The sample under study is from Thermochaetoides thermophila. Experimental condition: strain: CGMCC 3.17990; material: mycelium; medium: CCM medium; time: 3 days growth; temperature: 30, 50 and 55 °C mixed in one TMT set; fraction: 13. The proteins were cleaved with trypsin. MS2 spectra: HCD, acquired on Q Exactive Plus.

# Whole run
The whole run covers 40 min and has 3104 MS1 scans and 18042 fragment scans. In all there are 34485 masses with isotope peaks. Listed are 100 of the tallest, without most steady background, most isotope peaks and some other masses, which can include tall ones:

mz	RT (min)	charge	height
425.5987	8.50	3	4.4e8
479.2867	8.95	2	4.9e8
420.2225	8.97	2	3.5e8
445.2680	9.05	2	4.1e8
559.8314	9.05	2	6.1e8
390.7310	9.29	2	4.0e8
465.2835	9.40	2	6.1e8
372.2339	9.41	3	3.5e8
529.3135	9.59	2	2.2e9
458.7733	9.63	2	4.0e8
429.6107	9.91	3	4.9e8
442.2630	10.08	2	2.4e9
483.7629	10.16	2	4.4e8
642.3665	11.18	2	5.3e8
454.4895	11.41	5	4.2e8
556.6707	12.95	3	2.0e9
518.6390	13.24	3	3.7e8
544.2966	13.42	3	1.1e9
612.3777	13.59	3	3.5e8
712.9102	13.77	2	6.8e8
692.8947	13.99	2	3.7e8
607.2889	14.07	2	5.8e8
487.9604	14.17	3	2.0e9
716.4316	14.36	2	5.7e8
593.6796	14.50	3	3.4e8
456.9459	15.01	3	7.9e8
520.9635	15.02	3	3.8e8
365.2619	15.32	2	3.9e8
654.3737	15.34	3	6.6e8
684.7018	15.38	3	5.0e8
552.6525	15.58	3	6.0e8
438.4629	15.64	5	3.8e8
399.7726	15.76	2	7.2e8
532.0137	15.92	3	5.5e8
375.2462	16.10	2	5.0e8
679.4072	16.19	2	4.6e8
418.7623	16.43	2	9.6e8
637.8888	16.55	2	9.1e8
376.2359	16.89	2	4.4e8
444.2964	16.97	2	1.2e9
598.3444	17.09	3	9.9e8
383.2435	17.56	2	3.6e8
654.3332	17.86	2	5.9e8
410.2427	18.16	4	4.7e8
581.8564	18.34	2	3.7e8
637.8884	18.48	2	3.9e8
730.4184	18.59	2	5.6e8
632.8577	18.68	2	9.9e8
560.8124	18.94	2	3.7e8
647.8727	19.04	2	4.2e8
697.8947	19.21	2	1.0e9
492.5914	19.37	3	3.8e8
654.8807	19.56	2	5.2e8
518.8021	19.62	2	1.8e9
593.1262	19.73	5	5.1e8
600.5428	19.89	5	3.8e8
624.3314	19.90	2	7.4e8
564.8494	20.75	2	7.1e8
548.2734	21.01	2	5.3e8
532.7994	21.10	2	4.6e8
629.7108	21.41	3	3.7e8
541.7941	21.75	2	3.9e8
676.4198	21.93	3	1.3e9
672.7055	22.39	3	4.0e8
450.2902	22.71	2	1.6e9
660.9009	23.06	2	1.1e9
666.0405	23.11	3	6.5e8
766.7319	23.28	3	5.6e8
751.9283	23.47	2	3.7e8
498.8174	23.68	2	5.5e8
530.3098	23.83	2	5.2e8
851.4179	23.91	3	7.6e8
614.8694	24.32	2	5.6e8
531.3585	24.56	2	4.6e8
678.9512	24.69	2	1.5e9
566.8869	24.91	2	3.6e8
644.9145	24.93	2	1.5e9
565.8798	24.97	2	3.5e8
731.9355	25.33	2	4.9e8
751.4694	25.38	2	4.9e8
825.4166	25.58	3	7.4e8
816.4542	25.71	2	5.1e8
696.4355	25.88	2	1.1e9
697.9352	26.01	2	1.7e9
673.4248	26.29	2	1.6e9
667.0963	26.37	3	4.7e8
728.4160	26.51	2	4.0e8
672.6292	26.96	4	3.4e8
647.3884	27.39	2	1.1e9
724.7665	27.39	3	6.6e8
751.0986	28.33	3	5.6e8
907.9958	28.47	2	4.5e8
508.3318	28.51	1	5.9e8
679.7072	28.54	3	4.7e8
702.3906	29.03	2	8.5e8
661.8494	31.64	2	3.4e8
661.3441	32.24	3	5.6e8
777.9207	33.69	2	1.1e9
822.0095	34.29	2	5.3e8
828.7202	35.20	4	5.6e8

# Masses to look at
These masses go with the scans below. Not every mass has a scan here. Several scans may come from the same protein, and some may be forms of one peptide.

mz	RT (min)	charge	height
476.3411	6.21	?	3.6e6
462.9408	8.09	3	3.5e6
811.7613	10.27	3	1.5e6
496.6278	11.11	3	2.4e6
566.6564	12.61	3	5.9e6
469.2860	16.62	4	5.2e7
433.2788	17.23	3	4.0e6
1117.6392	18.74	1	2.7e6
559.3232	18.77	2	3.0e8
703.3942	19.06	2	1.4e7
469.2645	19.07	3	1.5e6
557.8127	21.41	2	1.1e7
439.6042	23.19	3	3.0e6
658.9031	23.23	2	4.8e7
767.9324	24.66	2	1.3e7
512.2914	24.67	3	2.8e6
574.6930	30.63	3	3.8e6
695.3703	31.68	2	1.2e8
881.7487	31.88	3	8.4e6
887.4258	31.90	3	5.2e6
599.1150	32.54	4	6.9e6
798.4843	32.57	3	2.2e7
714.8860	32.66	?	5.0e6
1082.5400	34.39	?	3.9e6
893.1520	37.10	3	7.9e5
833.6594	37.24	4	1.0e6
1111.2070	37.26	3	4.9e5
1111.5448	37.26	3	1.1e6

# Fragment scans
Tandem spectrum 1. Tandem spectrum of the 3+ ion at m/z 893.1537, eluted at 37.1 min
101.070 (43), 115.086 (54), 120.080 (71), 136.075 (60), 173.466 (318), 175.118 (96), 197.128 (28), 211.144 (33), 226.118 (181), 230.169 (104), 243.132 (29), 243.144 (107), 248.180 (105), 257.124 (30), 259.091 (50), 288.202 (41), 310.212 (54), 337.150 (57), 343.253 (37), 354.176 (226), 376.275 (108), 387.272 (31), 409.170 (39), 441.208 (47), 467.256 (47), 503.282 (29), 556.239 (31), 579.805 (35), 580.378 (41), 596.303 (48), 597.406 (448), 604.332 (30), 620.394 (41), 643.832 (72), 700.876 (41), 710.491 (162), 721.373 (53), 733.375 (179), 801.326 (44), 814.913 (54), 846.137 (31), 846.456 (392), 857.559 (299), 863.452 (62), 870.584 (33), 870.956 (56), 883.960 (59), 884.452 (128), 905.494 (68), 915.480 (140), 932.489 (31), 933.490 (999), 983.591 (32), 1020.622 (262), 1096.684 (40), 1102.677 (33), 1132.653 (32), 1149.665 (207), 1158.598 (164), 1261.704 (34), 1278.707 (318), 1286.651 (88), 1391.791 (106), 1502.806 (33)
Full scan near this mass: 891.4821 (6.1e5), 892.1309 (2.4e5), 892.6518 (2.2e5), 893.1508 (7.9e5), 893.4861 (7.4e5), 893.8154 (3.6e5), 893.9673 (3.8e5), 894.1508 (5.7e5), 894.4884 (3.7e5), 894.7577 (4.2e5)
Suggested sequence: [+229.1629]-IC[+57.0215]TELSPQQIEEYFIPLVIR - 0.99
Source protein: Phosphatase PP2A regulatory subunit A/Splicing factor 3B subunit 1-like HEAT repeat domain-containing protein (CTHT_0026380, G0S6I9, Chaetomium thermophilum)
What each peak is:
- 101.070: immonium Q
- 120.080: immonium F
- 136.075: immonium Y
- 175.118: y1
- 211.144: IP internal
- 226.118: PQ internal
- 230.169: intact tag
- 243.132: EL internal
- 257.124: QQ internal
- 259.091: EE internal
- 288.202: y2
- 310.212: PLV internal
- 343.253: b1
- 354.176: PQQ internal
- 387.272: y3
- 441.208: SPQQ internal
- 503.282: b2
- 580.378: y5-NH3
- 596.303: PQQIE internal
- 597.406: y5
- 604.332: b3
- 710.491: y6
- 733.375: b4
- 846.456: b5
- 857.559: y7
- 905.494: a6
- 915.480: b6-H2O
- 933.490: b6
- 1020.622: y8
- 1149.665: y9
- 1158.598: b8
- 1278.707: y10
- 1286.651: b9
- 1391.791: y11

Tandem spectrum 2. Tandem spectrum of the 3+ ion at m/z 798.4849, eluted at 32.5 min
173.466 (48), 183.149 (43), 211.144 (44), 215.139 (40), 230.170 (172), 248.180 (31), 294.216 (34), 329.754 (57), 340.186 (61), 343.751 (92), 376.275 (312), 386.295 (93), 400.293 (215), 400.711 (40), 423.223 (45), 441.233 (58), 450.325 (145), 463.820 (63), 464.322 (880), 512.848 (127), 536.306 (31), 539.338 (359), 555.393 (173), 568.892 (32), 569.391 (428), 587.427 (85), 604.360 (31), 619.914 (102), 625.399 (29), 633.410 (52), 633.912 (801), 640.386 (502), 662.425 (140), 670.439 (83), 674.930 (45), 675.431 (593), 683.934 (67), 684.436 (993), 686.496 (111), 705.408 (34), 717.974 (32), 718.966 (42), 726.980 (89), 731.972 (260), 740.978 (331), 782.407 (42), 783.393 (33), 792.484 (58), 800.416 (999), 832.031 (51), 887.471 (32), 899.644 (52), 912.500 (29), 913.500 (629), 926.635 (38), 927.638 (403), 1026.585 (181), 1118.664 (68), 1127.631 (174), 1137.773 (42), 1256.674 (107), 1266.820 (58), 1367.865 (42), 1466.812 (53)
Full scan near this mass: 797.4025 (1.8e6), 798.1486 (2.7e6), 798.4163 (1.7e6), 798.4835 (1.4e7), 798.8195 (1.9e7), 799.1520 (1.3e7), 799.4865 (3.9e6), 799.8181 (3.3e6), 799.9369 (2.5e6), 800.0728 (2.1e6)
Suggested sequence: [+229.1629]-K[+229.1629]VIQPLETLLC[+57.0215]TYK[+229.1629] - 0.99
Source protein: H/ACA ribonucleoprotein complex subunit CBF5 (CBF5, G0SGK0, Chaetomium thermophilum)
What each peak is:
- 183.149: PL-CO internal
- 211.144: PL internal
- 215.139: TL internal
- 230.170: intact tag
- 294.216: b1^2
- 340.186: PLE internal
- 343.751: b2^2
- 376.275: y1
- 400.293: b3^2
- 400.711: y4^2
- 441.233: PLET internal
- 464.322: b4^2
- 512.848: b5^2
- 539.338: y2
- 569.391: b6^2
- 587.427: b1
- 625.399: b7-NH3^2
- 633.912: b7^2
- 640.386: y3
- 675.431: b8-H2O^2
- 684.436: b8^2
- 686.496: b2
- 731.972: b9-H2O^2
- 740.978: b9^2
- 782.407: y4-H2O
- 783.393: y4-NH3
- 792.484: prec-H2O^3
- 800.416: y4
- 899.644: a4
- 913.500: y5
- 927.638: b4
- 1026.585: y6
- 1127.631: y7
- 1137.773: b6
- 1256.674: y8
- 1266.820: b7
- 1367.865: b8
- 1466.812: y10

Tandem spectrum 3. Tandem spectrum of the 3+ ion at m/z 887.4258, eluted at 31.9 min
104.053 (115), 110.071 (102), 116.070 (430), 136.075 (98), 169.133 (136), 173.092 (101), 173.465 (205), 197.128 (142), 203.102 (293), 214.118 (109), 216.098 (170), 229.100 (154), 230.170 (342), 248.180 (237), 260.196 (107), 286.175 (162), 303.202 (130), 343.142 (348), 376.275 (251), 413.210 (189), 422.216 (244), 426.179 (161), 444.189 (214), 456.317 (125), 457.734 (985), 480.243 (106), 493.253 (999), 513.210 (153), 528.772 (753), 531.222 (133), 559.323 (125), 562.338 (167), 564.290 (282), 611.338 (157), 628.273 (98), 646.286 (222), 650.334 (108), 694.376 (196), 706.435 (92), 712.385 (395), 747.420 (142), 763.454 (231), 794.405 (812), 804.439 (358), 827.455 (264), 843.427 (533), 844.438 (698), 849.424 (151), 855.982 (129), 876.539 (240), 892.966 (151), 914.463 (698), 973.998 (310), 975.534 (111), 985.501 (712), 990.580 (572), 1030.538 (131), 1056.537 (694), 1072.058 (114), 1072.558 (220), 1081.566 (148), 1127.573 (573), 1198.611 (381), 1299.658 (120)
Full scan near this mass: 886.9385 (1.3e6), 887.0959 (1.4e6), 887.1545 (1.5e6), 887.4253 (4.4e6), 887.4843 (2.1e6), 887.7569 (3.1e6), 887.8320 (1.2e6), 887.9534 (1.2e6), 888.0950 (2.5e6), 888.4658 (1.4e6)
Suggested sequence: [+229.1629]-YFATMAAAAATGQNVGGGEPM[+15.9949]NTSP isolated at M+1 - 0.80 or [+229.1629]-YFATMAAAAATGQNVGGGEPM[+15.9949]N[+0.9840]TSP - 0.05
A deamidated peptide is hard to tell from a heavier isotope of the unmodified one.
Source protein: Phosphatase PP2A regulatory subunit A/Splicing factor 3B subunit 1-like HEAT repeat domain-containing protein (CTHT_0026380, G0S6I9, Chaetomium thermophilum)
What each peak is for the leading candidate:
- 104.053: immonium M
- 116.070: y1
- 136.075: immonium Y
- 203.102: y2
- 214.118: AAA internal
- 230.170: intact tag
- 611.338: b3
- 694.376: b4-H2O
- 712.385: b4
- 843.427: b5
- 844.438: b5 isotope
- 914.463: b6
- 985.501: b7
- 1056.537: b8
- 1127.573: b9
- 1198.611: b10
- 1299.658: b11

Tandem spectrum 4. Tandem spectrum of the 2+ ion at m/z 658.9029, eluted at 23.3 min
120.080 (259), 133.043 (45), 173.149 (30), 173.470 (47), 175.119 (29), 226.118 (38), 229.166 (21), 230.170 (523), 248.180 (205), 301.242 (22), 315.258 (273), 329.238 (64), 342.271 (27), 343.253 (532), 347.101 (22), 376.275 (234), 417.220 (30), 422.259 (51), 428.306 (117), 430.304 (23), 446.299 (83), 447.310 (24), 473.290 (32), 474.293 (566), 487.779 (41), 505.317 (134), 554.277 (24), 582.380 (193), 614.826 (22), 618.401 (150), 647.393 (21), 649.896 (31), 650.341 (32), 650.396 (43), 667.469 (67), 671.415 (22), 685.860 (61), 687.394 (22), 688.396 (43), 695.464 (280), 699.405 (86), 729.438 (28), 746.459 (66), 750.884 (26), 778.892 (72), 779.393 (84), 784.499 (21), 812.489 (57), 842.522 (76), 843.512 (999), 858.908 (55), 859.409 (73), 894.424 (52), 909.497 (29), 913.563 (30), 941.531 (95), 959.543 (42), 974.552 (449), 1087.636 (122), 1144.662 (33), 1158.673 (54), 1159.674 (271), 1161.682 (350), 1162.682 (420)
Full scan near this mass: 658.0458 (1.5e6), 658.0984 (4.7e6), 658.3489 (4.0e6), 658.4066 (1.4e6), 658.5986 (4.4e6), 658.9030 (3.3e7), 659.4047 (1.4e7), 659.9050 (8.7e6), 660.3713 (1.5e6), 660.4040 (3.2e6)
Suggested sequence: [+229.1629]-IMPQLEK[+229.1629] - 0.99
Source protein: Phosphatase PP2A regulatory subunit A/Splicing factor 3B subunit 1-like HEAT repeat domain-containing protein (CTHT_0026380, G0S6I9, Chaetomium thermophilum)
What each peak is:
- 226.118: PQ internal
- 230.170: intact tag
- 315.258: a1
- 343.253: b1
- 376.275: y1
- 422.259: y5^2
- 446.299: a2
- 474.293: b2
- 487.779: y6^2
- 505.317: y2
- 618.401: y3
- 649.896: prec-H2O^2
- 650.396: prec-H2O^2 isotope
- 699.405: b4
- 729.438: y4-NH3
- 746.459: y4
- 812.489: b5
- 843.512: y5
- 941.531: b6
- 974.552: y6

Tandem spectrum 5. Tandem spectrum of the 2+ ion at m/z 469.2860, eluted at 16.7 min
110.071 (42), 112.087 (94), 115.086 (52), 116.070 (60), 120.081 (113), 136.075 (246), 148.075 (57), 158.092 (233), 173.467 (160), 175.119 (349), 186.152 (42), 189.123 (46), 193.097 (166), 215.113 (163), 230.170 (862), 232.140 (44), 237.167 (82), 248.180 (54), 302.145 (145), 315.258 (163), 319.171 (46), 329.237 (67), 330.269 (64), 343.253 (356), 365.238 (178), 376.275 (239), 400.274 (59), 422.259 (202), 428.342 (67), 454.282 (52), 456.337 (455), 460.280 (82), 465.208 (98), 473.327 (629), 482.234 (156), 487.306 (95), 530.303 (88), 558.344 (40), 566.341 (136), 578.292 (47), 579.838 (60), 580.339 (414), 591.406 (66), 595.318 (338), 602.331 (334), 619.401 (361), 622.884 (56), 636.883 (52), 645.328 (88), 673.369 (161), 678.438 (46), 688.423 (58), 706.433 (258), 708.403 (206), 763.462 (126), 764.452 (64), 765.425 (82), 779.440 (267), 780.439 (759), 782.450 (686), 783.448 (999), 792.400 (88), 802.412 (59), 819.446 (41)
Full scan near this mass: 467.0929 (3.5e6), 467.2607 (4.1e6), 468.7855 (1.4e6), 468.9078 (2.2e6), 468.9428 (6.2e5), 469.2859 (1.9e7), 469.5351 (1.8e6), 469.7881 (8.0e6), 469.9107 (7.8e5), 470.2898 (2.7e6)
Suggested sequence: no confident match

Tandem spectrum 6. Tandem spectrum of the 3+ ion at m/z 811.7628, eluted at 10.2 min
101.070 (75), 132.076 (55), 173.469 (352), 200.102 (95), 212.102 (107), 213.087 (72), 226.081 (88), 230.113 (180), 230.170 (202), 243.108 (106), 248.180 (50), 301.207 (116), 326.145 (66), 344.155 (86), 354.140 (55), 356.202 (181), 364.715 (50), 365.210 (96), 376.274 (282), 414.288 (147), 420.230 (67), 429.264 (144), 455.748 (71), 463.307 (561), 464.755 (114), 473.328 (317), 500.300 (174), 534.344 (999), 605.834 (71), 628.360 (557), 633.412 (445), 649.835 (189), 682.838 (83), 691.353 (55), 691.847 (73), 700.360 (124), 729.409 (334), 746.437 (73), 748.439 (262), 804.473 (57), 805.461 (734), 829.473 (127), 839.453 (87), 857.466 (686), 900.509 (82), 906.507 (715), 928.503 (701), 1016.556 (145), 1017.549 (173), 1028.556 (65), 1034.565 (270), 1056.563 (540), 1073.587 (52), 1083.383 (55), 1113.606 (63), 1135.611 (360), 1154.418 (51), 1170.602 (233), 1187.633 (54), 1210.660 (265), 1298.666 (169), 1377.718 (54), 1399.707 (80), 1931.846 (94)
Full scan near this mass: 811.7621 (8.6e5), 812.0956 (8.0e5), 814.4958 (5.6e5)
Suggested sequence: [+229.1629]-AQAQTQAQNQTQTGDVASK[+229.1629] - 0.99
Source protein: Uncharacterized protein (CTHT_0013360, G0S1F0, Chaetomium thermophilum)
What each peak is:
- 101.070: immonium Q
- 200.102: QA internal
- 212.102: QT-H2O internal
- 230.113: QT internal
- 230.170: intact tag
- 243.108: QN internal
- 301.207: b1
- 326.145: NQT-H2O internal
- 344.155: NQT internal
- 376.274: y1
- 429.264: b2
- 463.307: y2
- 500.300: b3
- 534.344: y3
- 628.360: b4
- 633.412: y4
- 729.409: b5
- 748.439: y5
- 805.461: y6
- 829.473: a6
- 839.453: b6-H2O
- 857.466: b6
- 900.509: a7
- 906.507: y7
- 928.503: b7
- 1016.556: y8-H2O
- 1034.565: y8
- 1056.563: b8
- 1135.611: y9
- 1170.602: b9
- 1298.666: b10
- 1377.718: y11
- 1399.707: b11

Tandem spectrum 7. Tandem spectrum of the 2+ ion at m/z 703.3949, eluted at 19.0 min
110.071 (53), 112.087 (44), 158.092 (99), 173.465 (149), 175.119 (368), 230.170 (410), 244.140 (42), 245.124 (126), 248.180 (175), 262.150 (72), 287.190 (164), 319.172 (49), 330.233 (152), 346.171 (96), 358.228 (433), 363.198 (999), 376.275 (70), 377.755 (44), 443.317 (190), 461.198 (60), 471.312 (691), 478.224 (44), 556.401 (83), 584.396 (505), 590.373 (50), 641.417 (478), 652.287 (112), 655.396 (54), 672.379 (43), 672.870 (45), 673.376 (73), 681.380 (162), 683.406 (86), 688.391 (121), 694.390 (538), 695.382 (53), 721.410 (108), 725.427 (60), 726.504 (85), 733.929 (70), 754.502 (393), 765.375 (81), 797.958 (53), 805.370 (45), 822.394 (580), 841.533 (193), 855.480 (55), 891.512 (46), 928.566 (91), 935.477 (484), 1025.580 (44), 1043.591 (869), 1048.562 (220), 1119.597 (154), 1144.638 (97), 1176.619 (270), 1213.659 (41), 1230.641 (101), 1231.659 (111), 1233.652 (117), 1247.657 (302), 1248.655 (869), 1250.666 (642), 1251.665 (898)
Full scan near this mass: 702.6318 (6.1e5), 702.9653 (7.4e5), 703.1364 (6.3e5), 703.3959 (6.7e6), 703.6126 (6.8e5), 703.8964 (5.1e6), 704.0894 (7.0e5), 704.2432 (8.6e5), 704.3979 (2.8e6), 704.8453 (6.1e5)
Suggested sequence: [+229.1629]-GAIIGLSSDTSR - 0.99
Source protein: Uncharacterized protein (CTHT_0008470, G0S023, Chaetomium thermophilum)
What each peak is:
- 112.087: immonium R-NH3
- 158.092: y1-NH3
- 175.119: y1
- 230.170: intact tag
- 244.140: y2-H2O
- 245.124: y2-NH3
- 262.150: y2
- 287.190: b1
- 330.233: a2
- 346.171: y3-NH3
- 358.228: b2
- 363.198: y3
- 443.317: a3
- 461.198: y4-NH3
- 471.312: b3
- 478.224: y4
- 556.401: a4
- 584.396: b4
- 641.417: b5
- 652.287: y6
- 694.390: prec-H2O^2
- 726.504: a6
- 754.502: b6
- 765.375: y7
- 805.370: y8-NH3
- 822.394: y8
- 841.533: b7
- 928.566: b8
- 935.477: y9
- 1025.580: b9-H2O
- 1043.591: b9
- 1048.562: y10
- 1119.597: y11
- 1144.638: b10
- 1213.659: b11-H2O
- 1231.659: b11

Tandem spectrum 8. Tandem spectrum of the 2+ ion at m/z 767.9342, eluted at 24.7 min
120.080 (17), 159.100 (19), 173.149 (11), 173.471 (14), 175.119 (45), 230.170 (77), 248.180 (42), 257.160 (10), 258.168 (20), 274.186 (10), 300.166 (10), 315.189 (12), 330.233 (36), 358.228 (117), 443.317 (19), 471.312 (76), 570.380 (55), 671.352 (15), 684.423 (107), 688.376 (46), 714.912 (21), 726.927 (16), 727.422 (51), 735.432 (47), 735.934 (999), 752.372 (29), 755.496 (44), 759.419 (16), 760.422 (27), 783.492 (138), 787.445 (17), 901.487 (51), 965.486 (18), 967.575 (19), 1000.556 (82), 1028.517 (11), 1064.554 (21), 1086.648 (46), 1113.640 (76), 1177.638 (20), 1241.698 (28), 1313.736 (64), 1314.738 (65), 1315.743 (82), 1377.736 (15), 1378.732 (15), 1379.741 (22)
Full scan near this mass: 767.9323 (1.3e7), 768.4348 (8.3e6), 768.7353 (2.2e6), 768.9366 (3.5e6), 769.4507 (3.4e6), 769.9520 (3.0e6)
Suggested sequence: [+229.1629]-QIVNVPSFM[+15.9949]VR - 0.99
Source protein: 40S ribosomal protein s9-like protein (CTHT_0011770, G0S0Z4, Chaetomium thermophilum)
What each peak is:
- 120.080: immonium F
- 175.119: y1
- 230.170: intact tag
- 257.160: y2-NH3
- 274.186: y2
- 330.233: a1
- 358.228: b1
- 443.317: a2
- 471.312: b2
- 570.380: b3
- 684.423: b4
- 688.376: y6-CH4SO
- 735.934: prec-CH4SO^2
- 752.372: y6
- 755.496: a5
- 759.419: prec-NH3^2
- 783.492: b5
- 787.445: y7-CH4SO
- 901.487: y8-CH4SO
- 965.486: y8
- 967.575: b7
- 1000.556: y9-CH4SO
- 1064.554: y9
- 1113.640: y10-CH4SO
- 1177.638: y10

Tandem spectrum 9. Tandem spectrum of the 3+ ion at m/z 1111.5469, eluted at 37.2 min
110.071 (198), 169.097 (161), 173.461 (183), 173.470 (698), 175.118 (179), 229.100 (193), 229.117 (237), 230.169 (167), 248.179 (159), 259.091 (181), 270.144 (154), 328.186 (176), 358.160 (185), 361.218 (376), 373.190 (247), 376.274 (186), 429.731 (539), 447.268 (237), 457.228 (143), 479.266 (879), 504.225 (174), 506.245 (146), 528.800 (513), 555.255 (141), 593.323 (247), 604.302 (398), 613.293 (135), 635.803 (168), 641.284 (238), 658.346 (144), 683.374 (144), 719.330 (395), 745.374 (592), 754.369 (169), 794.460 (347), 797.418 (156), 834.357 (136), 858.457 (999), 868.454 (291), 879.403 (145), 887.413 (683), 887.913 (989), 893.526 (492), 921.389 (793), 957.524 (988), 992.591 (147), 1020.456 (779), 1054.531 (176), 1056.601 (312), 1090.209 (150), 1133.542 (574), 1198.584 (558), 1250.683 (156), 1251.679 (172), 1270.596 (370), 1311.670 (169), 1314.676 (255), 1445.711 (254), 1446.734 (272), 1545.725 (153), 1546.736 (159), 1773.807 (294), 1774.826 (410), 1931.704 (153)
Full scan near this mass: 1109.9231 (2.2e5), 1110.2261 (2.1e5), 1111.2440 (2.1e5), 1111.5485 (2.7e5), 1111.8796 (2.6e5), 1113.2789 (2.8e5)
Suggested sequence: [+229.1629]-EM[+15.9949]PAAIVVEEMIPMFQHLVSDDQDSVR isolated at M+1 - 0.99
Source protein: Phosphatase PP2A regulatory subunit A/Splicing factor 3B subunit 1-like HEAT repeat domain-containing protein (CTHT_0026380, G0S6I9, Chaetomium thermophilum)
What each peak is:
- 110.071: immonium H
- 169.097: PA internal
- 175.118: y1
- 229.100: PM internal
- 229.117: VE internal
- 230.169: intact tag
- 259.091: EE internal
- 328.186: VVE internal
- 358.160: VEE internal
- 361.218: y3
- 457.228: VVEE internal
- 504.225: PMFQ internal
- 506.245: b2
- 604.302: y5
- 635.803: y11^2
- 641.284: PMFQH internal
- 719.330: y6
- 745.374: b5
- 754.369: PMFQHL internal
- 794.460: b6-CH4SO
- 834.357: y7
- 858.457: b6
- 887.413: y15^2
- 887.913: y15^2 isotope
- 893.526: b7-CH4SO
- 921.389: y8
- 957.524: b7
- 992.591: b8-CH4SO
- 1020.456: y9
- 1056.601: b8
- 1133.542: y10
- 1250.683: b10-CH4SO
- 1251.679: b10-CH4SO isotope
- 1270.596: y11
- 1314.676: b10
- 1445.711: b11
- 1545.725: y13
- 1546.736: y13 isotope
- 1773.807: y15

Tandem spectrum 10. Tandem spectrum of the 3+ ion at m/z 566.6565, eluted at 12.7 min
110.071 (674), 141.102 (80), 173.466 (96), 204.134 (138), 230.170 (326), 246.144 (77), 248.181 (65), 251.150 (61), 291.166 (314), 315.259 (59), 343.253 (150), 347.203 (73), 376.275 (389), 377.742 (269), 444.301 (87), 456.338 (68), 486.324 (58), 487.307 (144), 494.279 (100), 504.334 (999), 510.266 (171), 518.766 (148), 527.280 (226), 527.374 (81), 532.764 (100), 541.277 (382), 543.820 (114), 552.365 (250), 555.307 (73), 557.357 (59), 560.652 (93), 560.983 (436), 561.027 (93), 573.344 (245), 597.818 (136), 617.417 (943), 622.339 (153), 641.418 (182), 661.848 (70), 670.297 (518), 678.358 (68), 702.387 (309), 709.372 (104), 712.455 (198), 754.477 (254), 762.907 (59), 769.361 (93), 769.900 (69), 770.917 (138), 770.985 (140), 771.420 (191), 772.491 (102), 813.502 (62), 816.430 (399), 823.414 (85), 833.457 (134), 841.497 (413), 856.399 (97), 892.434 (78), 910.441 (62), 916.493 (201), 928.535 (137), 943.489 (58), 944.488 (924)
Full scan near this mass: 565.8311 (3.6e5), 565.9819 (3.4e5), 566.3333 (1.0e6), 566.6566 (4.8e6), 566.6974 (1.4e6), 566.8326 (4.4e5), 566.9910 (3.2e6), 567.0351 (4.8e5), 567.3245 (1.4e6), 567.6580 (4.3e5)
Suggested sequence: [+229.1629]-LTEENQHLQK[+229.1629] - 0.99
Source protein: Protein CASP (CTHT_0067910, G0SGX5, Chaetomium thermophilum)
What each peak is:
- 110.071: immonium H
- 230.170: intact tag
- 251.150: HL internal
- 315.259: a1
- 343.253: b1
- 376.275: y1
- 377.742: y4^2
- 444.301: b2
- 486.324: y2-H2O
- 487.307: y2-NH3
- 504.334: y2
- 532.764: b7-NH3^2
- 541.277: b7^2
- 560.652: prec-H2O^3
- 560.983: prec-NH3^3
- 573.344: b3
- 597.818: b8^2
- 617.417: y3
- 661.848: b9^2
- 678.358: y9^2
- 702.387: b4
- 754.477: y4
- 816.430: b5
- 916.493: a6
- 944.488: b6

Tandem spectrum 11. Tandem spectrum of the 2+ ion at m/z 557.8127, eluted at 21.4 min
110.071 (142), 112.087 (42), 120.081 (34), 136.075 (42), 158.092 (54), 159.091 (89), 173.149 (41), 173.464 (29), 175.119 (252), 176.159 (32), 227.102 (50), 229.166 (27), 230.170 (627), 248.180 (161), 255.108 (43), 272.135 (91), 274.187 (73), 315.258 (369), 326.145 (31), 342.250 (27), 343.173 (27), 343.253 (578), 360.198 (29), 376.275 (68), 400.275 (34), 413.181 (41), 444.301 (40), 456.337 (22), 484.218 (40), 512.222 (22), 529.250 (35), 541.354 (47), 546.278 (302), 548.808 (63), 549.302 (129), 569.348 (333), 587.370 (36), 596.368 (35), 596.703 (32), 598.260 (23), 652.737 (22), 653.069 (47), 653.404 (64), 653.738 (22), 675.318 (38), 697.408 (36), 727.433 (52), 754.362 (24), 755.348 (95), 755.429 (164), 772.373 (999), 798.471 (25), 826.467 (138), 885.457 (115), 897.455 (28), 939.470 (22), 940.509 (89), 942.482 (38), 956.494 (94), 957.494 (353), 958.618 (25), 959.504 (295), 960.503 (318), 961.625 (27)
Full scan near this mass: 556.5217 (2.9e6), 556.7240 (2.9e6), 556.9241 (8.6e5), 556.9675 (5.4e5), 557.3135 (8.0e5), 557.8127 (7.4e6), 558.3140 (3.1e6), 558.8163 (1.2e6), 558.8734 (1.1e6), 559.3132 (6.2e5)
Suggested sequence: [+229.1629]-LPEWANR - 0.99
Source protein: chitin synthase (CTHT_0030060, G0S3N8, Chaetomium thermophilum)
What each peak is:
- 112.087: immonium R-NH3
- 158.092: y1-NH3
- 159.091: immonium W
- 175.119: y1
- 227.102: PE internal
- 230.170: intact tag
- 272.135: y2-NH3
- 315.258: a1
- 343.173: y3-NH3
- 343.253: b1
- 360.198: y3
- 413.181: PEW internal
- 484.218: PEWA internal
- 529.250: y4-NH3
- 541.354: a3
- 546.278: y4
- 548.808: prec-H2O^2
- 549.302: prec-NH3^2
- 569.348: b3
- 598.260: PEWAN internal
- 675.318: y5
- 727.433: a4
- 754.362: y6-H2O
- 755.348: y6-NH3
- 755.429: b4
- 772.373: y6
- 798.471: a5
- 826.467: b5
- 940.509: b6

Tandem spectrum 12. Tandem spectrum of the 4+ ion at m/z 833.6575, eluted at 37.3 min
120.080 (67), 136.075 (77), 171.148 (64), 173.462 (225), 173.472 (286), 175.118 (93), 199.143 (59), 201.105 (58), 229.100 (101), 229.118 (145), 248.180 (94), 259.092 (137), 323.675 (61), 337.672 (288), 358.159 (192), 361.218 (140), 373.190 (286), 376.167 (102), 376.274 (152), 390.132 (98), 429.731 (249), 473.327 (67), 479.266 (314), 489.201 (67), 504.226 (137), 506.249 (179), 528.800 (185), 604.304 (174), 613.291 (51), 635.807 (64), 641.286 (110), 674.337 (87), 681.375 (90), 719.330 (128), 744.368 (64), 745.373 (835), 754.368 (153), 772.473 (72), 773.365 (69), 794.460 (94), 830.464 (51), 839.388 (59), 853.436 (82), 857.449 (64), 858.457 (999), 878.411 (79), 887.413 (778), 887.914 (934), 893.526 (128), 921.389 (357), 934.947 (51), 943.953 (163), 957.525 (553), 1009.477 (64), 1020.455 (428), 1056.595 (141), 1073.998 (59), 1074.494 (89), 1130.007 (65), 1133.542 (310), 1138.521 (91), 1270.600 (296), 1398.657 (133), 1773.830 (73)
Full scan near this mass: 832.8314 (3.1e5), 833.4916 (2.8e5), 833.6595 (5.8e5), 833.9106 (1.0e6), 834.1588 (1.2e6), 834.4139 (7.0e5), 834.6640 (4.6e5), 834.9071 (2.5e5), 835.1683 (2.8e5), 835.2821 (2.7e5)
Suggested sequence: [+229.1629]-EM[+15.9949]PAAIVVEEMIPMFQHLVSDDQDSVR - 0.99
Source protein: Phosphatase PP2A regulatory subunit A/Splicing factor 3B subunit 1-like HEAT repeat domain-containing protein (CTHT_0026380, G0S6I9, Chaetomium thermophilum)
What each peak is:
- 120.080: immonium F
- 171.148: VV-CO internal
- 175.118: y1
- 199.143: VV internal
- 201.105: PM-CO internal
- 229.100: PM internal
- 229.118: VE internal
- 259.092: EE internal
- 358.159: VEE internal
- 361.218: y3
- 376.167: PMF internal
- 390.132: EEM internal
- 489.201: VEEM internal
- 504.226: PMFQ internal
- 506.249: b2
- 604.304: y5
- 635.807: y11^2
- 641.286: PMFQH internal
- 674.337: b4
- 681.375: b5-CH4SO
- 719.330: y6
- 745.373: b5
- 754.368: PMFQHL internal
- 773.365: y13^2
- 794.460: b6-CH4SO
- 830.464: a6
- 858.457: b6
- 878.411: y15-H2O^2
- 887.413: y15^2
- 887.914: y15^2 isotope
- 893.526: b7-CH4SO
- 921.389: y8
- 934.947: y16-H2O^2
- 943.953: y16^2
- 957.525: b7
- 1009.477: y17^2
- 1020.455: y9
- 1056.595: b8
- 1073.998: y18^2
- 1074.494: y18^2 isotope
- 1130.007: y19-NH3^2
- 1133.542: y10
- 1138.521: y19^2
- 1270.600: y11
- 1398.657: y12
- 1773.830: y15

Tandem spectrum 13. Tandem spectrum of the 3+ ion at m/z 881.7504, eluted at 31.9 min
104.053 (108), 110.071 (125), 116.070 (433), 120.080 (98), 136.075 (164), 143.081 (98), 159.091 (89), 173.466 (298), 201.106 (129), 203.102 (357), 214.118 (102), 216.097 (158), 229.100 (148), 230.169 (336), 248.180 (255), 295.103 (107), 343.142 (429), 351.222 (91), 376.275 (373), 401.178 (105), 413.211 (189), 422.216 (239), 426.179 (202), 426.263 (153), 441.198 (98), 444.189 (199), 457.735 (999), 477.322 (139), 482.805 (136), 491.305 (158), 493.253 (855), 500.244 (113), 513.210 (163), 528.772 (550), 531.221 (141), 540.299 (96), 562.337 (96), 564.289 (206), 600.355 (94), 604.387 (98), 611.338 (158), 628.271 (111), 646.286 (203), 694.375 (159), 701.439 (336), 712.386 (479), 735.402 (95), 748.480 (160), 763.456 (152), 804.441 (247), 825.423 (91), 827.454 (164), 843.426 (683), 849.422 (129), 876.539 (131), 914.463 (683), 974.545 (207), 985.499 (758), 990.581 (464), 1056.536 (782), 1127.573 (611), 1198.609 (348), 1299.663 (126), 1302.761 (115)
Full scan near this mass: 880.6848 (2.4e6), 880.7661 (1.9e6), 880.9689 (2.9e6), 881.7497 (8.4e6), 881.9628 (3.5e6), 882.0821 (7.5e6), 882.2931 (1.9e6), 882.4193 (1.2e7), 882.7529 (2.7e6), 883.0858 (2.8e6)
Suggested sequence: [+229.1629]-YFATMAAAAATGQNVGGGEPMNTSP - 0.99
Source protein: Phosphatase PP2A regulatory subunit A/Splicing factor 3B subunit 1-like HEAT repeat domain-containing protein (CTHT_0026380, G0S6I9, Chaetomium thermophilum)
What each peak is:
- 104.053: immonium M
- 116.070: y1
- 120.080: immonium F
- 136.075: immonium Y
- 143.081: AA internal
- 201.106: PM-CO internal
- 203.102: y2
- 214.118: NV internal
- 216.097: NT internal
- 229.100: PM internal
- 230.169: intact tag
- 343.142: PMN internal
- 401.178: TGQN internal
- 444.189: PMNT internal
- 531.221: y5-H2O
- 540.299: b2
- 611.338: b3
- 628.271: y6-H2O
- 646.286: y6
- 694.375: b4-H2O
- 712.386: b4
- 843.426: b5
- 914.463: b6
- 985.499: b7
- 1056.536: b8
- 1127.573: b9
- 1198.609: b10
- 1299.663: b11

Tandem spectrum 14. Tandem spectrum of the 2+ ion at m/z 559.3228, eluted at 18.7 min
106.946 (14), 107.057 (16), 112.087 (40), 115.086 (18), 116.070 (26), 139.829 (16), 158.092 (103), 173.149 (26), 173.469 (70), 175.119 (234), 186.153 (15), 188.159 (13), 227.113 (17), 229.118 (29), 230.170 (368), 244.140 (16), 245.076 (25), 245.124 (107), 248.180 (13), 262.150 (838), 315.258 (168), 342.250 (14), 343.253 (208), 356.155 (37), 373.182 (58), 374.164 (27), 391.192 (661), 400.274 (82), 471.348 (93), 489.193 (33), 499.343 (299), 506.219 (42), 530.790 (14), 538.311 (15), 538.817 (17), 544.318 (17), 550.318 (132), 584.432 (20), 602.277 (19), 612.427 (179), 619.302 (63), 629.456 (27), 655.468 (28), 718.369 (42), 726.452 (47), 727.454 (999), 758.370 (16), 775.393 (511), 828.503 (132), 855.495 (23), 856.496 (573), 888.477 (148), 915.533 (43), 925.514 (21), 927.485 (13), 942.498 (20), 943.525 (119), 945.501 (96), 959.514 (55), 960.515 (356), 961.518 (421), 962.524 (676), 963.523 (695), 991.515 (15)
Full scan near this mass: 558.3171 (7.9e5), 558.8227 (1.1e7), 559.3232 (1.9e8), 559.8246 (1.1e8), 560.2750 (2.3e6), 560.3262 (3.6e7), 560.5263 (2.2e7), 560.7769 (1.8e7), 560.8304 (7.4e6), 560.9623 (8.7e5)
Suggested sequence: [+229.1629]-IGVLDESR - 0.99
Source protein: 40S ribosomal protein s9-like protein (CTHT_0011770, G0S0Z4, Chaetomium thermophilum)
What each peak is:
- 112.087: immonium R-NH3
- 158.092: y1-NH3
- 175.119: y1
- 229.118: LD internal
- 230.170: intact tag
- 244.140: y2-H2O
- 245.076: DE internal
- 245.124: y2-NH3
- 262.150: y2
- 315.258: a1
- 343.253: b1
- 373.182: y3-H2O
- 374.164: y3-NH3
- 391.192: y3
- 400.274: b2
- 471.348: a3
- 489.193: y4-NH3
- 499.343: b3
- 506.219: y4
- 550.318: prec-H2O^2
- 584.432: a4
- 602.277: y5-NH3
- 612.427: b4
- 619.302: y5
- 718.369: y6
- 727.454: b5
- 758.370: y7-NH3
- 775.393: y7
- 828.503: a6
- 856.496: b6
- 915.533: a7
- 925.514: b7-H2O
- 943.525: b7

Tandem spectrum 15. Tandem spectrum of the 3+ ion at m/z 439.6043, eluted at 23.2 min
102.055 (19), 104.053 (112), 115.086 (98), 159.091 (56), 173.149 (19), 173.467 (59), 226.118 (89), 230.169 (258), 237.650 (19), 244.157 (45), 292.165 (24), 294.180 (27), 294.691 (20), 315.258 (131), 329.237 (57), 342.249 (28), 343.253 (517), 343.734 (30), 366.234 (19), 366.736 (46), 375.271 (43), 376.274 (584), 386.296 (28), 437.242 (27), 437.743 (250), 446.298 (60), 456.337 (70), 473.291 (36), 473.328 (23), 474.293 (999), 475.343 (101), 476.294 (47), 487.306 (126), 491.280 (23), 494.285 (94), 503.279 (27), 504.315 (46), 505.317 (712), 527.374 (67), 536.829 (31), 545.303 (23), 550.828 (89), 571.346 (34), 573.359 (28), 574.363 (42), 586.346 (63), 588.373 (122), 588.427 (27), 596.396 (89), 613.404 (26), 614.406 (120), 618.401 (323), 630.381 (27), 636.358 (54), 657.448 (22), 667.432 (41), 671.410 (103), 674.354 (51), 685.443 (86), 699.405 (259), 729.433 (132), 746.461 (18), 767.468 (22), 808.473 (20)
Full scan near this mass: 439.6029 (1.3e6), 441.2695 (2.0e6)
Same neutral mass as scan 4, in a different charge state and at about the same time. Shared peaks include that scan's b1, b2, b4, y1, y2, y3 and y4.
Suggested sequence: [+229.1629]-IMPQLEK[+229.1629] - 0.99
Source protein: Phosphatase PP2A regulatory subunit A/Splicing factor 3B subunit 1-like HEAT repeat domain-containing protein (CTHT_0026380, G0S6I9, Chaetomium thermophilum)
What each peak is:
- 102.055: immonium E
- 104.053: immonium M
- 226.118: PQ internal
- 230.169: intact tag
- 244.157: y2-H2O^2
- 315.258: a1
- 343.253: b1
- 376.274: y1
- 446.298: a2
- 474.293: b2
- 487.306: y2-H2O
- 505.317: y2
- 571.346: b3
- 618.401: y3
- 671.410: a4
- 699.405: b4
- 729.433: y4-NH3
- 746.461: y4

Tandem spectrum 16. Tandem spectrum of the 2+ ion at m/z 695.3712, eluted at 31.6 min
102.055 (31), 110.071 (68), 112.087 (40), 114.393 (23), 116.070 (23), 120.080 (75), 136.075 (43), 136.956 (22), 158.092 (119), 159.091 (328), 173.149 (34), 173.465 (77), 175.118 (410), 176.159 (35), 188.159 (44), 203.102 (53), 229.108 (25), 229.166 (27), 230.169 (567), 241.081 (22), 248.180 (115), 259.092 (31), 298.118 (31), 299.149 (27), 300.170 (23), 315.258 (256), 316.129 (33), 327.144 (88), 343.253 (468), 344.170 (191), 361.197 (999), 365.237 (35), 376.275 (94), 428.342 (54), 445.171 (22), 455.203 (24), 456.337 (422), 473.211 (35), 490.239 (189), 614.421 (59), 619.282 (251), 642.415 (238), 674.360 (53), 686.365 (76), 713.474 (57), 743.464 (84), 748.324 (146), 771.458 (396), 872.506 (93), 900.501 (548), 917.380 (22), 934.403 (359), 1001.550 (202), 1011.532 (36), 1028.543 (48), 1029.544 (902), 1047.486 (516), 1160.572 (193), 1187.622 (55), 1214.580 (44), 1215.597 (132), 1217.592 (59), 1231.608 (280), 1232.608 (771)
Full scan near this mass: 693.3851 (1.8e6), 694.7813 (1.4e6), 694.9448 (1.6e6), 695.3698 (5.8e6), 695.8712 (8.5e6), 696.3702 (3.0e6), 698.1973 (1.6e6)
Suggested sequence: [+229.1629]-LLWEEEWR - 0.99
Source protein: Cyclin-dependent kinases regulatory subunit (CTHT_0058520, G0SCV6, Chaetomium thermophilum)
What each peak is:
- 102.055: immonium E
- 112.087: immonium R-NH3
- 158.092: y1-NH3
- 159.091: immonium W
- 175.118: y1
- 230.169: intact tag
- 241.081: EE-H2O internal
- 259.092: EE internal
- 298.118: WE-H2O internal
- 300.170: LW internal
- 315.258: a1
- 316.129: WE internal
- 343.253: b1
- 344.170: y2-NH3
- 361.197: y2
- 428.342: a2
- 445.171: WEE internal
- 456.337: b2
- 473.211: y3-NH3
- 490.239: y3
- 614.421: a3
- 619.282: y4
- 642.415: b3
- 686.365: prec-H2O^2
- 743.464: a4
- 748.324: y5
- 771.458: b4
- 872.506: a5
- 900.501: b5
- 917.380: y6-NH3
- 934.403: y6
- 1001.550: a6
- 1011.532: b6-H2O
- 1029.544: b6
- 1047.486: y7

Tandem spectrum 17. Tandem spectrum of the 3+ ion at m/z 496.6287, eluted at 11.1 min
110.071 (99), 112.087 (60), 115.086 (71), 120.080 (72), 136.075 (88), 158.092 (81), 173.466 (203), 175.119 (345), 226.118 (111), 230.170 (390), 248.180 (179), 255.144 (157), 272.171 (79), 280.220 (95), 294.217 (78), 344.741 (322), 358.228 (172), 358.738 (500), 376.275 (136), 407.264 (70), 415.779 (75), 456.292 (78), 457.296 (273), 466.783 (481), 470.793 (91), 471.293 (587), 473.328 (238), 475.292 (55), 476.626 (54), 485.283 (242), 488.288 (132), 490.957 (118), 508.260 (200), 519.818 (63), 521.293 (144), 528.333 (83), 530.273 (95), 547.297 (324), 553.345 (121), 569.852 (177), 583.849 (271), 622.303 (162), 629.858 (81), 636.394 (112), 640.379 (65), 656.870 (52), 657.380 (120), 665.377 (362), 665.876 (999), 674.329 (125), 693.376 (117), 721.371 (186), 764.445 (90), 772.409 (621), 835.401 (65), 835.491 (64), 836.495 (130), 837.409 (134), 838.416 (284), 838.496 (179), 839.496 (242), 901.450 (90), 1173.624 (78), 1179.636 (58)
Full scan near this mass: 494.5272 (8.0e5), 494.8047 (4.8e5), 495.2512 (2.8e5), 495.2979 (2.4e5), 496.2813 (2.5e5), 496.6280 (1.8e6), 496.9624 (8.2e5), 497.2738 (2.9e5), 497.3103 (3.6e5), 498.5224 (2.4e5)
Suggested sequence: [+229.1629]-K[+229.1629]EPQPQFR - 0.99
Source protein: tRNA (guanine(26)-N(2))-dimethyltransferase (CTHT_0038300, G0S8J4, Chaetomium thermophilum)
What each peak is:
- 112.087: immonium R-NH3
- 120.080: immonium F
- 158.092: y1-NH3
- 175.119: y1
- 230.170: intact tag
- 294.217: b1^2
- 358.738: b2^2
- 407.264: b3^2
- 471.293: b4^2
- 490.957: prec-NH3^3
- 519.818: b5^2
- 530.273: y4-NH3
- 547.297: y4
- 583.849: b6^2
- 657.380: b7^2
- 772.409: y6
- 901.450: y7

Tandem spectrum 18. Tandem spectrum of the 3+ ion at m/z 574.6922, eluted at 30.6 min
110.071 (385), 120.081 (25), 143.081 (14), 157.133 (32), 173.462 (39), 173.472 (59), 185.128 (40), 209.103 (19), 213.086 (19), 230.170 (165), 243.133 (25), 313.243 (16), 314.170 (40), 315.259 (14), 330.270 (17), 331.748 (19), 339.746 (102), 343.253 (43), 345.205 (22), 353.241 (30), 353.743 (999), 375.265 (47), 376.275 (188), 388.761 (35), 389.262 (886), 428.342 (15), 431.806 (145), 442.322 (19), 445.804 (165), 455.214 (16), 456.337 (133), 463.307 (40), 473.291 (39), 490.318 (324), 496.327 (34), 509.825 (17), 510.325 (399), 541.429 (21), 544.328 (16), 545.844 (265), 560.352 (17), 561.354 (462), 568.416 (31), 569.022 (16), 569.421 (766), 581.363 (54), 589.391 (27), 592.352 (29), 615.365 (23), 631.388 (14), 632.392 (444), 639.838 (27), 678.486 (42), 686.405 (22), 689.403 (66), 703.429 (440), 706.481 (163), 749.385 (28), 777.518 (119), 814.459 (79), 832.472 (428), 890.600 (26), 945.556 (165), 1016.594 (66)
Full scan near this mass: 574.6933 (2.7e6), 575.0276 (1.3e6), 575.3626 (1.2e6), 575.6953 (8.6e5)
Suggested sequence: [+229.1629]-LILHAIEAAANK[+229.1629] - 0.99
Source protein: tRNA (guanine(26)-N(2))-dimethyltransferase (CTHT_0038300, G0S8J4, Chaetomium thermophilum)
What each peak is:
- 110.071: immonium H
- 143.081: AA internal
- 157.133: AI-CO internal
- 185.128: AI internal
- 209.103: HA internal
- 230.170: intact tag
- 243.133: IE internal
- 314.170: AIE internal
- 315.259: a1
- 343.253: b1
- 353.743: b4^2
- 376.275: y1
- 389.262: b5^2
- 428.342: a2
- 445.804: b6^2
- 456.337: b2
- 490.318: y2
- 510.325: b7^2
- 541.429: a3
- 544.328: y3-NH3
- 545.844: b8^2
- 561.354: y3
- 569.022: prec-NH3^3
- 569.421: b3
- 581.363: b9^2
- 615.365: y4-NH3
- 632.392: y4
- 678.486: a4
- 686.405: y5-NH3
- 703.429: y5
- 706.481: b4
- 777.518: b5
- 814.459: y6-H2O
- 832.472: y6
- 890.600: b6
- 945.556: y7
- 1016.594: y8

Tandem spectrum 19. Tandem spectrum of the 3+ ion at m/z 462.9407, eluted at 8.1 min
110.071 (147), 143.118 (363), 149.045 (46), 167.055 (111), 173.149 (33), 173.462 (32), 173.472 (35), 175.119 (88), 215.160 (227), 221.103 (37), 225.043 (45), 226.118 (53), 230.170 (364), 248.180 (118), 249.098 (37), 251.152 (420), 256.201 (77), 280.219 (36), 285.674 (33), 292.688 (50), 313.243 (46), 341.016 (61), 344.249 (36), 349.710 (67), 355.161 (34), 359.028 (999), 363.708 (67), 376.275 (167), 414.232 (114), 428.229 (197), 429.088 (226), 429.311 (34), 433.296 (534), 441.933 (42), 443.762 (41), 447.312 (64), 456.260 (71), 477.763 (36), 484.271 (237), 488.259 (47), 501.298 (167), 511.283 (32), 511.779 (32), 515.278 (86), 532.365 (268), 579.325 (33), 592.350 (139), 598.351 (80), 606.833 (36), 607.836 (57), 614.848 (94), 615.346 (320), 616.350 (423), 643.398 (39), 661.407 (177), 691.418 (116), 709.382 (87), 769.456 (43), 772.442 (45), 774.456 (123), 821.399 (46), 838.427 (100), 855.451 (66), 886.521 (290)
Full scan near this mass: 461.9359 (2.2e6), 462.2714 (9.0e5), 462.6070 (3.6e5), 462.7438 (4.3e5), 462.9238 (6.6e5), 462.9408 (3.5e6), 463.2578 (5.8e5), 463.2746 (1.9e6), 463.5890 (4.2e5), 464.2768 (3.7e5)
Suggested sequence: [+229.1629]-RDPQEVGK[+229.1629] - 0.99
Source protein: Nucleoporin NUP120 (NUP120, G0S0E7, Chaetomium thermophilum)
What each peak is:
- 230.170: intact tag
- 251.152: b2^2
- 355.161: PQE internal
- 363.708: b4^2
- 376.275: y1
- 428.229: b5^2
- 433.296: y2
- 443.762: y6^2
- 477.763: b6^2
- 484.271: b2-NH3
- 501.298: b2
- 532.365: y3
- 598.351: b3
- 643.398: y4-H2O
- 661.407: y4
- 709.382: b4-NH3
- 772.442: y5-NH3
- 838.427: b5-NH3
- 855.451: b5
- 886.521: y6

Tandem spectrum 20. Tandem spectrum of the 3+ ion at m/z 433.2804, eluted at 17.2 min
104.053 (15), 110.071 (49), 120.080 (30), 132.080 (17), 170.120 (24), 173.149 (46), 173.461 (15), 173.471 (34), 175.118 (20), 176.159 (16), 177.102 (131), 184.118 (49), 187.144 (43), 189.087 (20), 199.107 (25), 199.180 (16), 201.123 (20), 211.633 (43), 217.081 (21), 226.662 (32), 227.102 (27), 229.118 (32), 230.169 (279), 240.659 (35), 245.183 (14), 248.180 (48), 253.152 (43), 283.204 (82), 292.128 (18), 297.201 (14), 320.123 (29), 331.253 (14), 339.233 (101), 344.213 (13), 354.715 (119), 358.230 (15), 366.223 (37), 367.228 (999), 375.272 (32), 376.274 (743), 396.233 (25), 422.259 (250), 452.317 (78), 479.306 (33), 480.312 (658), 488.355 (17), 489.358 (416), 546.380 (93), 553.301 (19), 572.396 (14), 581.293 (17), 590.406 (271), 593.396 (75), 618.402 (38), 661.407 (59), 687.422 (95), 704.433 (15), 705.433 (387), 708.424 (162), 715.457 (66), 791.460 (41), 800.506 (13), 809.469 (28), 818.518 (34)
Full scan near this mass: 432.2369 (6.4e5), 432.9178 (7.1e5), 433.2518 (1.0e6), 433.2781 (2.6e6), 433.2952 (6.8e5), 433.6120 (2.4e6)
Suggested sequence: [+229.1629]-HIIDTLK[+229.1629] - 0.99
Source protein: Serine palmitoyltransferase 2-like protein (CTHT_0026500, G0S6K1, Chaetomium thermophilum)
What each peak is:
- 110.071: immonium H
- 184.118: b1^2
- 189.087: DT-CO internal
- 201.123: ID-CO internal
- 217.081: DT internal
- 229.118: ID internal
- 230.169: intact tag
- 240.659: b2^2
- 245.183: y2^2
- 297.201: b3^2
- 339.233: a1
- 344.213: y4-H2O^2
- 354.715: b4^2
- 367.228: b1
- 376.274: y1
- 396.233: b5-H2O^2
- 452.317: a2
- 480.312: b2
- 489.358: y2
- 572.396: y3-H2O
- 590.406: y3
- 593.396: b3
- 687.422: y4-H2O
- 705.433: y4
- 708.424: b4
- 791.460: b5-H2O
- 800.506: y5-H2O
- 809.469: b5
- 818.518: y5

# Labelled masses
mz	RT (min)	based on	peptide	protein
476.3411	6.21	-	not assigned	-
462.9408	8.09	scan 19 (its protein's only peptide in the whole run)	[+229.1629]-RDPQEVGK[+229.1629]	NUP120 (rests on one peptide)
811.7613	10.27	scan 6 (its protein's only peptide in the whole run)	[+229.1629]-AQAQTQAQNQTQTGDVASK[+229.1629]	Uncharacterized protein (G0S1F0) (rests on one peptide)
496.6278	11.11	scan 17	[+229.1629]-K[+229.1629]EPQPQFR	tRNA (guanine(26)-N(2))-dimethyltransferase (G0S8J4)
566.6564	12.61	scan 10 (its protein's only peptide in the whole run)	[+229.1629]-LTEENQHLQK[+229.1629]	Protein CASP (G0SGX5) (rests on one peptide)
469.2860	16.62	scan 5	not assigned	-
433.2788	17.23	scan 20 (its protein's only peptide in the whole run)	[+229.1629]-HIIDTLK[+229.1629]	Serine palmitoyltransferase 2-like protein (G0S6K1) (rests on one peptide)
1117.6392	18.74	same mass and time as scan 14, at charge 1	[+229.1629]-IGVLDESR	40S ribosomal protein s9-like protein (G0S0Z4)
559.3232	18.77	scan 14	[+229.1629]-IGVLDESR	40S ribosomal protein s9-like protein (G0S0Z4)
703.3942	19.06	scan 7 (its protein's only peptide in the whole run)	[+229.1629]-GAIIGLSSDTSR	Uncharacterized protein (G0S023) (rests on one peptide)
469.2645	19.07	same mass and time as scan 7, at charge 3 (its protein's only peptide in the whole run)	[+229.1629]-GAIIGLSSDTSR	Uncharacterized protein (G0S023) (rests on one peptide)
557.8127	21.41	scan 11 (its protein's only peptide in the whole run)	[+229.1629]-LPEWANR	chitin synthase (G0S3N8) (rests on one peptide)
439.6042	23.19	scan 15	[+229.1629]-IMPQLEK[+229.1629]	Phosphatase PP2A regulatory subunit A/Splicing factor 3B subunit 1-like HEAT repeat domain-containing protein (G0S6I9)
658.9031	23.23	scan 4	[+229.1629]-IMPQLEK[+229.1629]	Phosphatase PP2A regulatory subunit A/Splicing factor 3B subunit 1-like HEAT repeat domain-containing protein (G0S6I9)
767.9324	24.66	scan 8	[+229.1629]-QIVNVPSFM[+15.9949]VR	40S ribosomal protein s9-like protein (G0S0Z4)
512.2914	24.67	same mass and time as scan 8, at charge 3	[+229.1629]-QIVNVPSFM[+15.9949]VR	40S ribosomal protein s9-like protein (G0S0Z4)
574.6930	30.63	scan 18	[+229.1629]-LILHAIEAAANK[+229.1629]	tRNA (guanine(26)-N(2))-dimethyltransferase (G0S8J4)
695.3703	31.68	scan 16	[+229.1629]-LLWEEEWR	Cyclin-dependent kinases regulatory subunit (G0SCV6)
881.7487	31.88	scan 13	[+229.1629]-YFATMAAAAATGQNVGGGEPMNTSP	Phosphatase PP2A regulatory subunit A/Splicing factor 3B subunit 1-like HEAT repeat domain-containing protein (G0S6I9)
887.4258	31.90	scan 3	[+229.1629]-YFATMAAAAATGQNVGGGEPM[+15.9949]NTSP isolated at M+1 (uncertain)	Phosphatase PP2A regulatory subunit A/Splicing factor 3B subunit 1-like HEAT repeat domain-containing protein (G0S6I9)
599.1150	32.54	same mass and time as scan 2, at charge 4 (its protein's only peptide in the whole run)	[+229.1629]-K[+229.1629]VIQPLETLLC[+57.0215]TYK[+229.1629]	CBF5 (rests on one peptide)
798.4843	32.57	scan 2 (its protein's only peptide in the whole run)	[+229.1629]-K[+229.1629]VIQPLETLLC[+57.0215]TYK[+229.1629]	CBF5 (rests on one peptide)
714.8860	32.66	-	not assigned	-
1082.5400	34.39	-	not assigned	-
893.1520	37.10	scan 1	[+229.1629]-IC[+57.0215]TELSPQQIEEYFIPLVIR	Phosphatase PP2A regulatory subunit A/Splicing factor 3B subunit 1-like HEAT repeat domain-containing protein (G0S6I9)
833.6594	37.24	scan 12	[+229.1629]-EM[+15.9949]PAAIVVEEMIPMFQHLVSDDQDSVR	Phosphatase PP2A regulatory subunit A/Splicing factor 3B subunit 1-like HEAT repeat domain-containing protein (G0S6I9)
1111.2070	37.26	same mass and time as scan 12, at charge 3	[+229.1629]-EM[+15.9949]PAAIVVEEMIPMFQHLVSDDQDSVR	Phosphatase PP2A regulatory subunit A/Splicing factor 3B subunit 1-like HEAT repeat domain-containing protein (G0S6I9)
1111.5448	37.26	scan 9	[+229.1629]-EM[+15.9949]PAAIVVEEMIPMFQHLVSDDQDSVR isolated at M+1	Phosphatase PP2A regulatory subunit A/Splicing factor 3B subunit 1-like HEAT repeat domain-containing protein (G0S6I9)

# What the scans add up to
- Scans 1, 3, 4, 9, 12, 13 and 15: 4 peptides of Phosphatase PP2A regulatory subunit A/Splicing factor 3B subunit 1-like HEAT repeat domain-containing protein (CTHT_0026380, G0S6I9, Chaetomium thermophilum). These scans cover residues 115-134, 195-221, 571-577 and 588-612 of its 612 residues.
- Scans 8 and 14: 2 peptides of 40S ribosomal protein s9-like protein (CTHT_0011770, G0S0Z4, Chaetomium thermophilum). These scans cover residues 81-88 and 137-147 of its 190 residues.
- Scans 17 and 18: 2 peptides of tRNA (guanine(26)-N(2))-dimethyltransferase (CTHT_0038300, G0S8J4, Chaetomium thermophilum). These scans cover residues 174-181 and 336-347 of its 694 residues.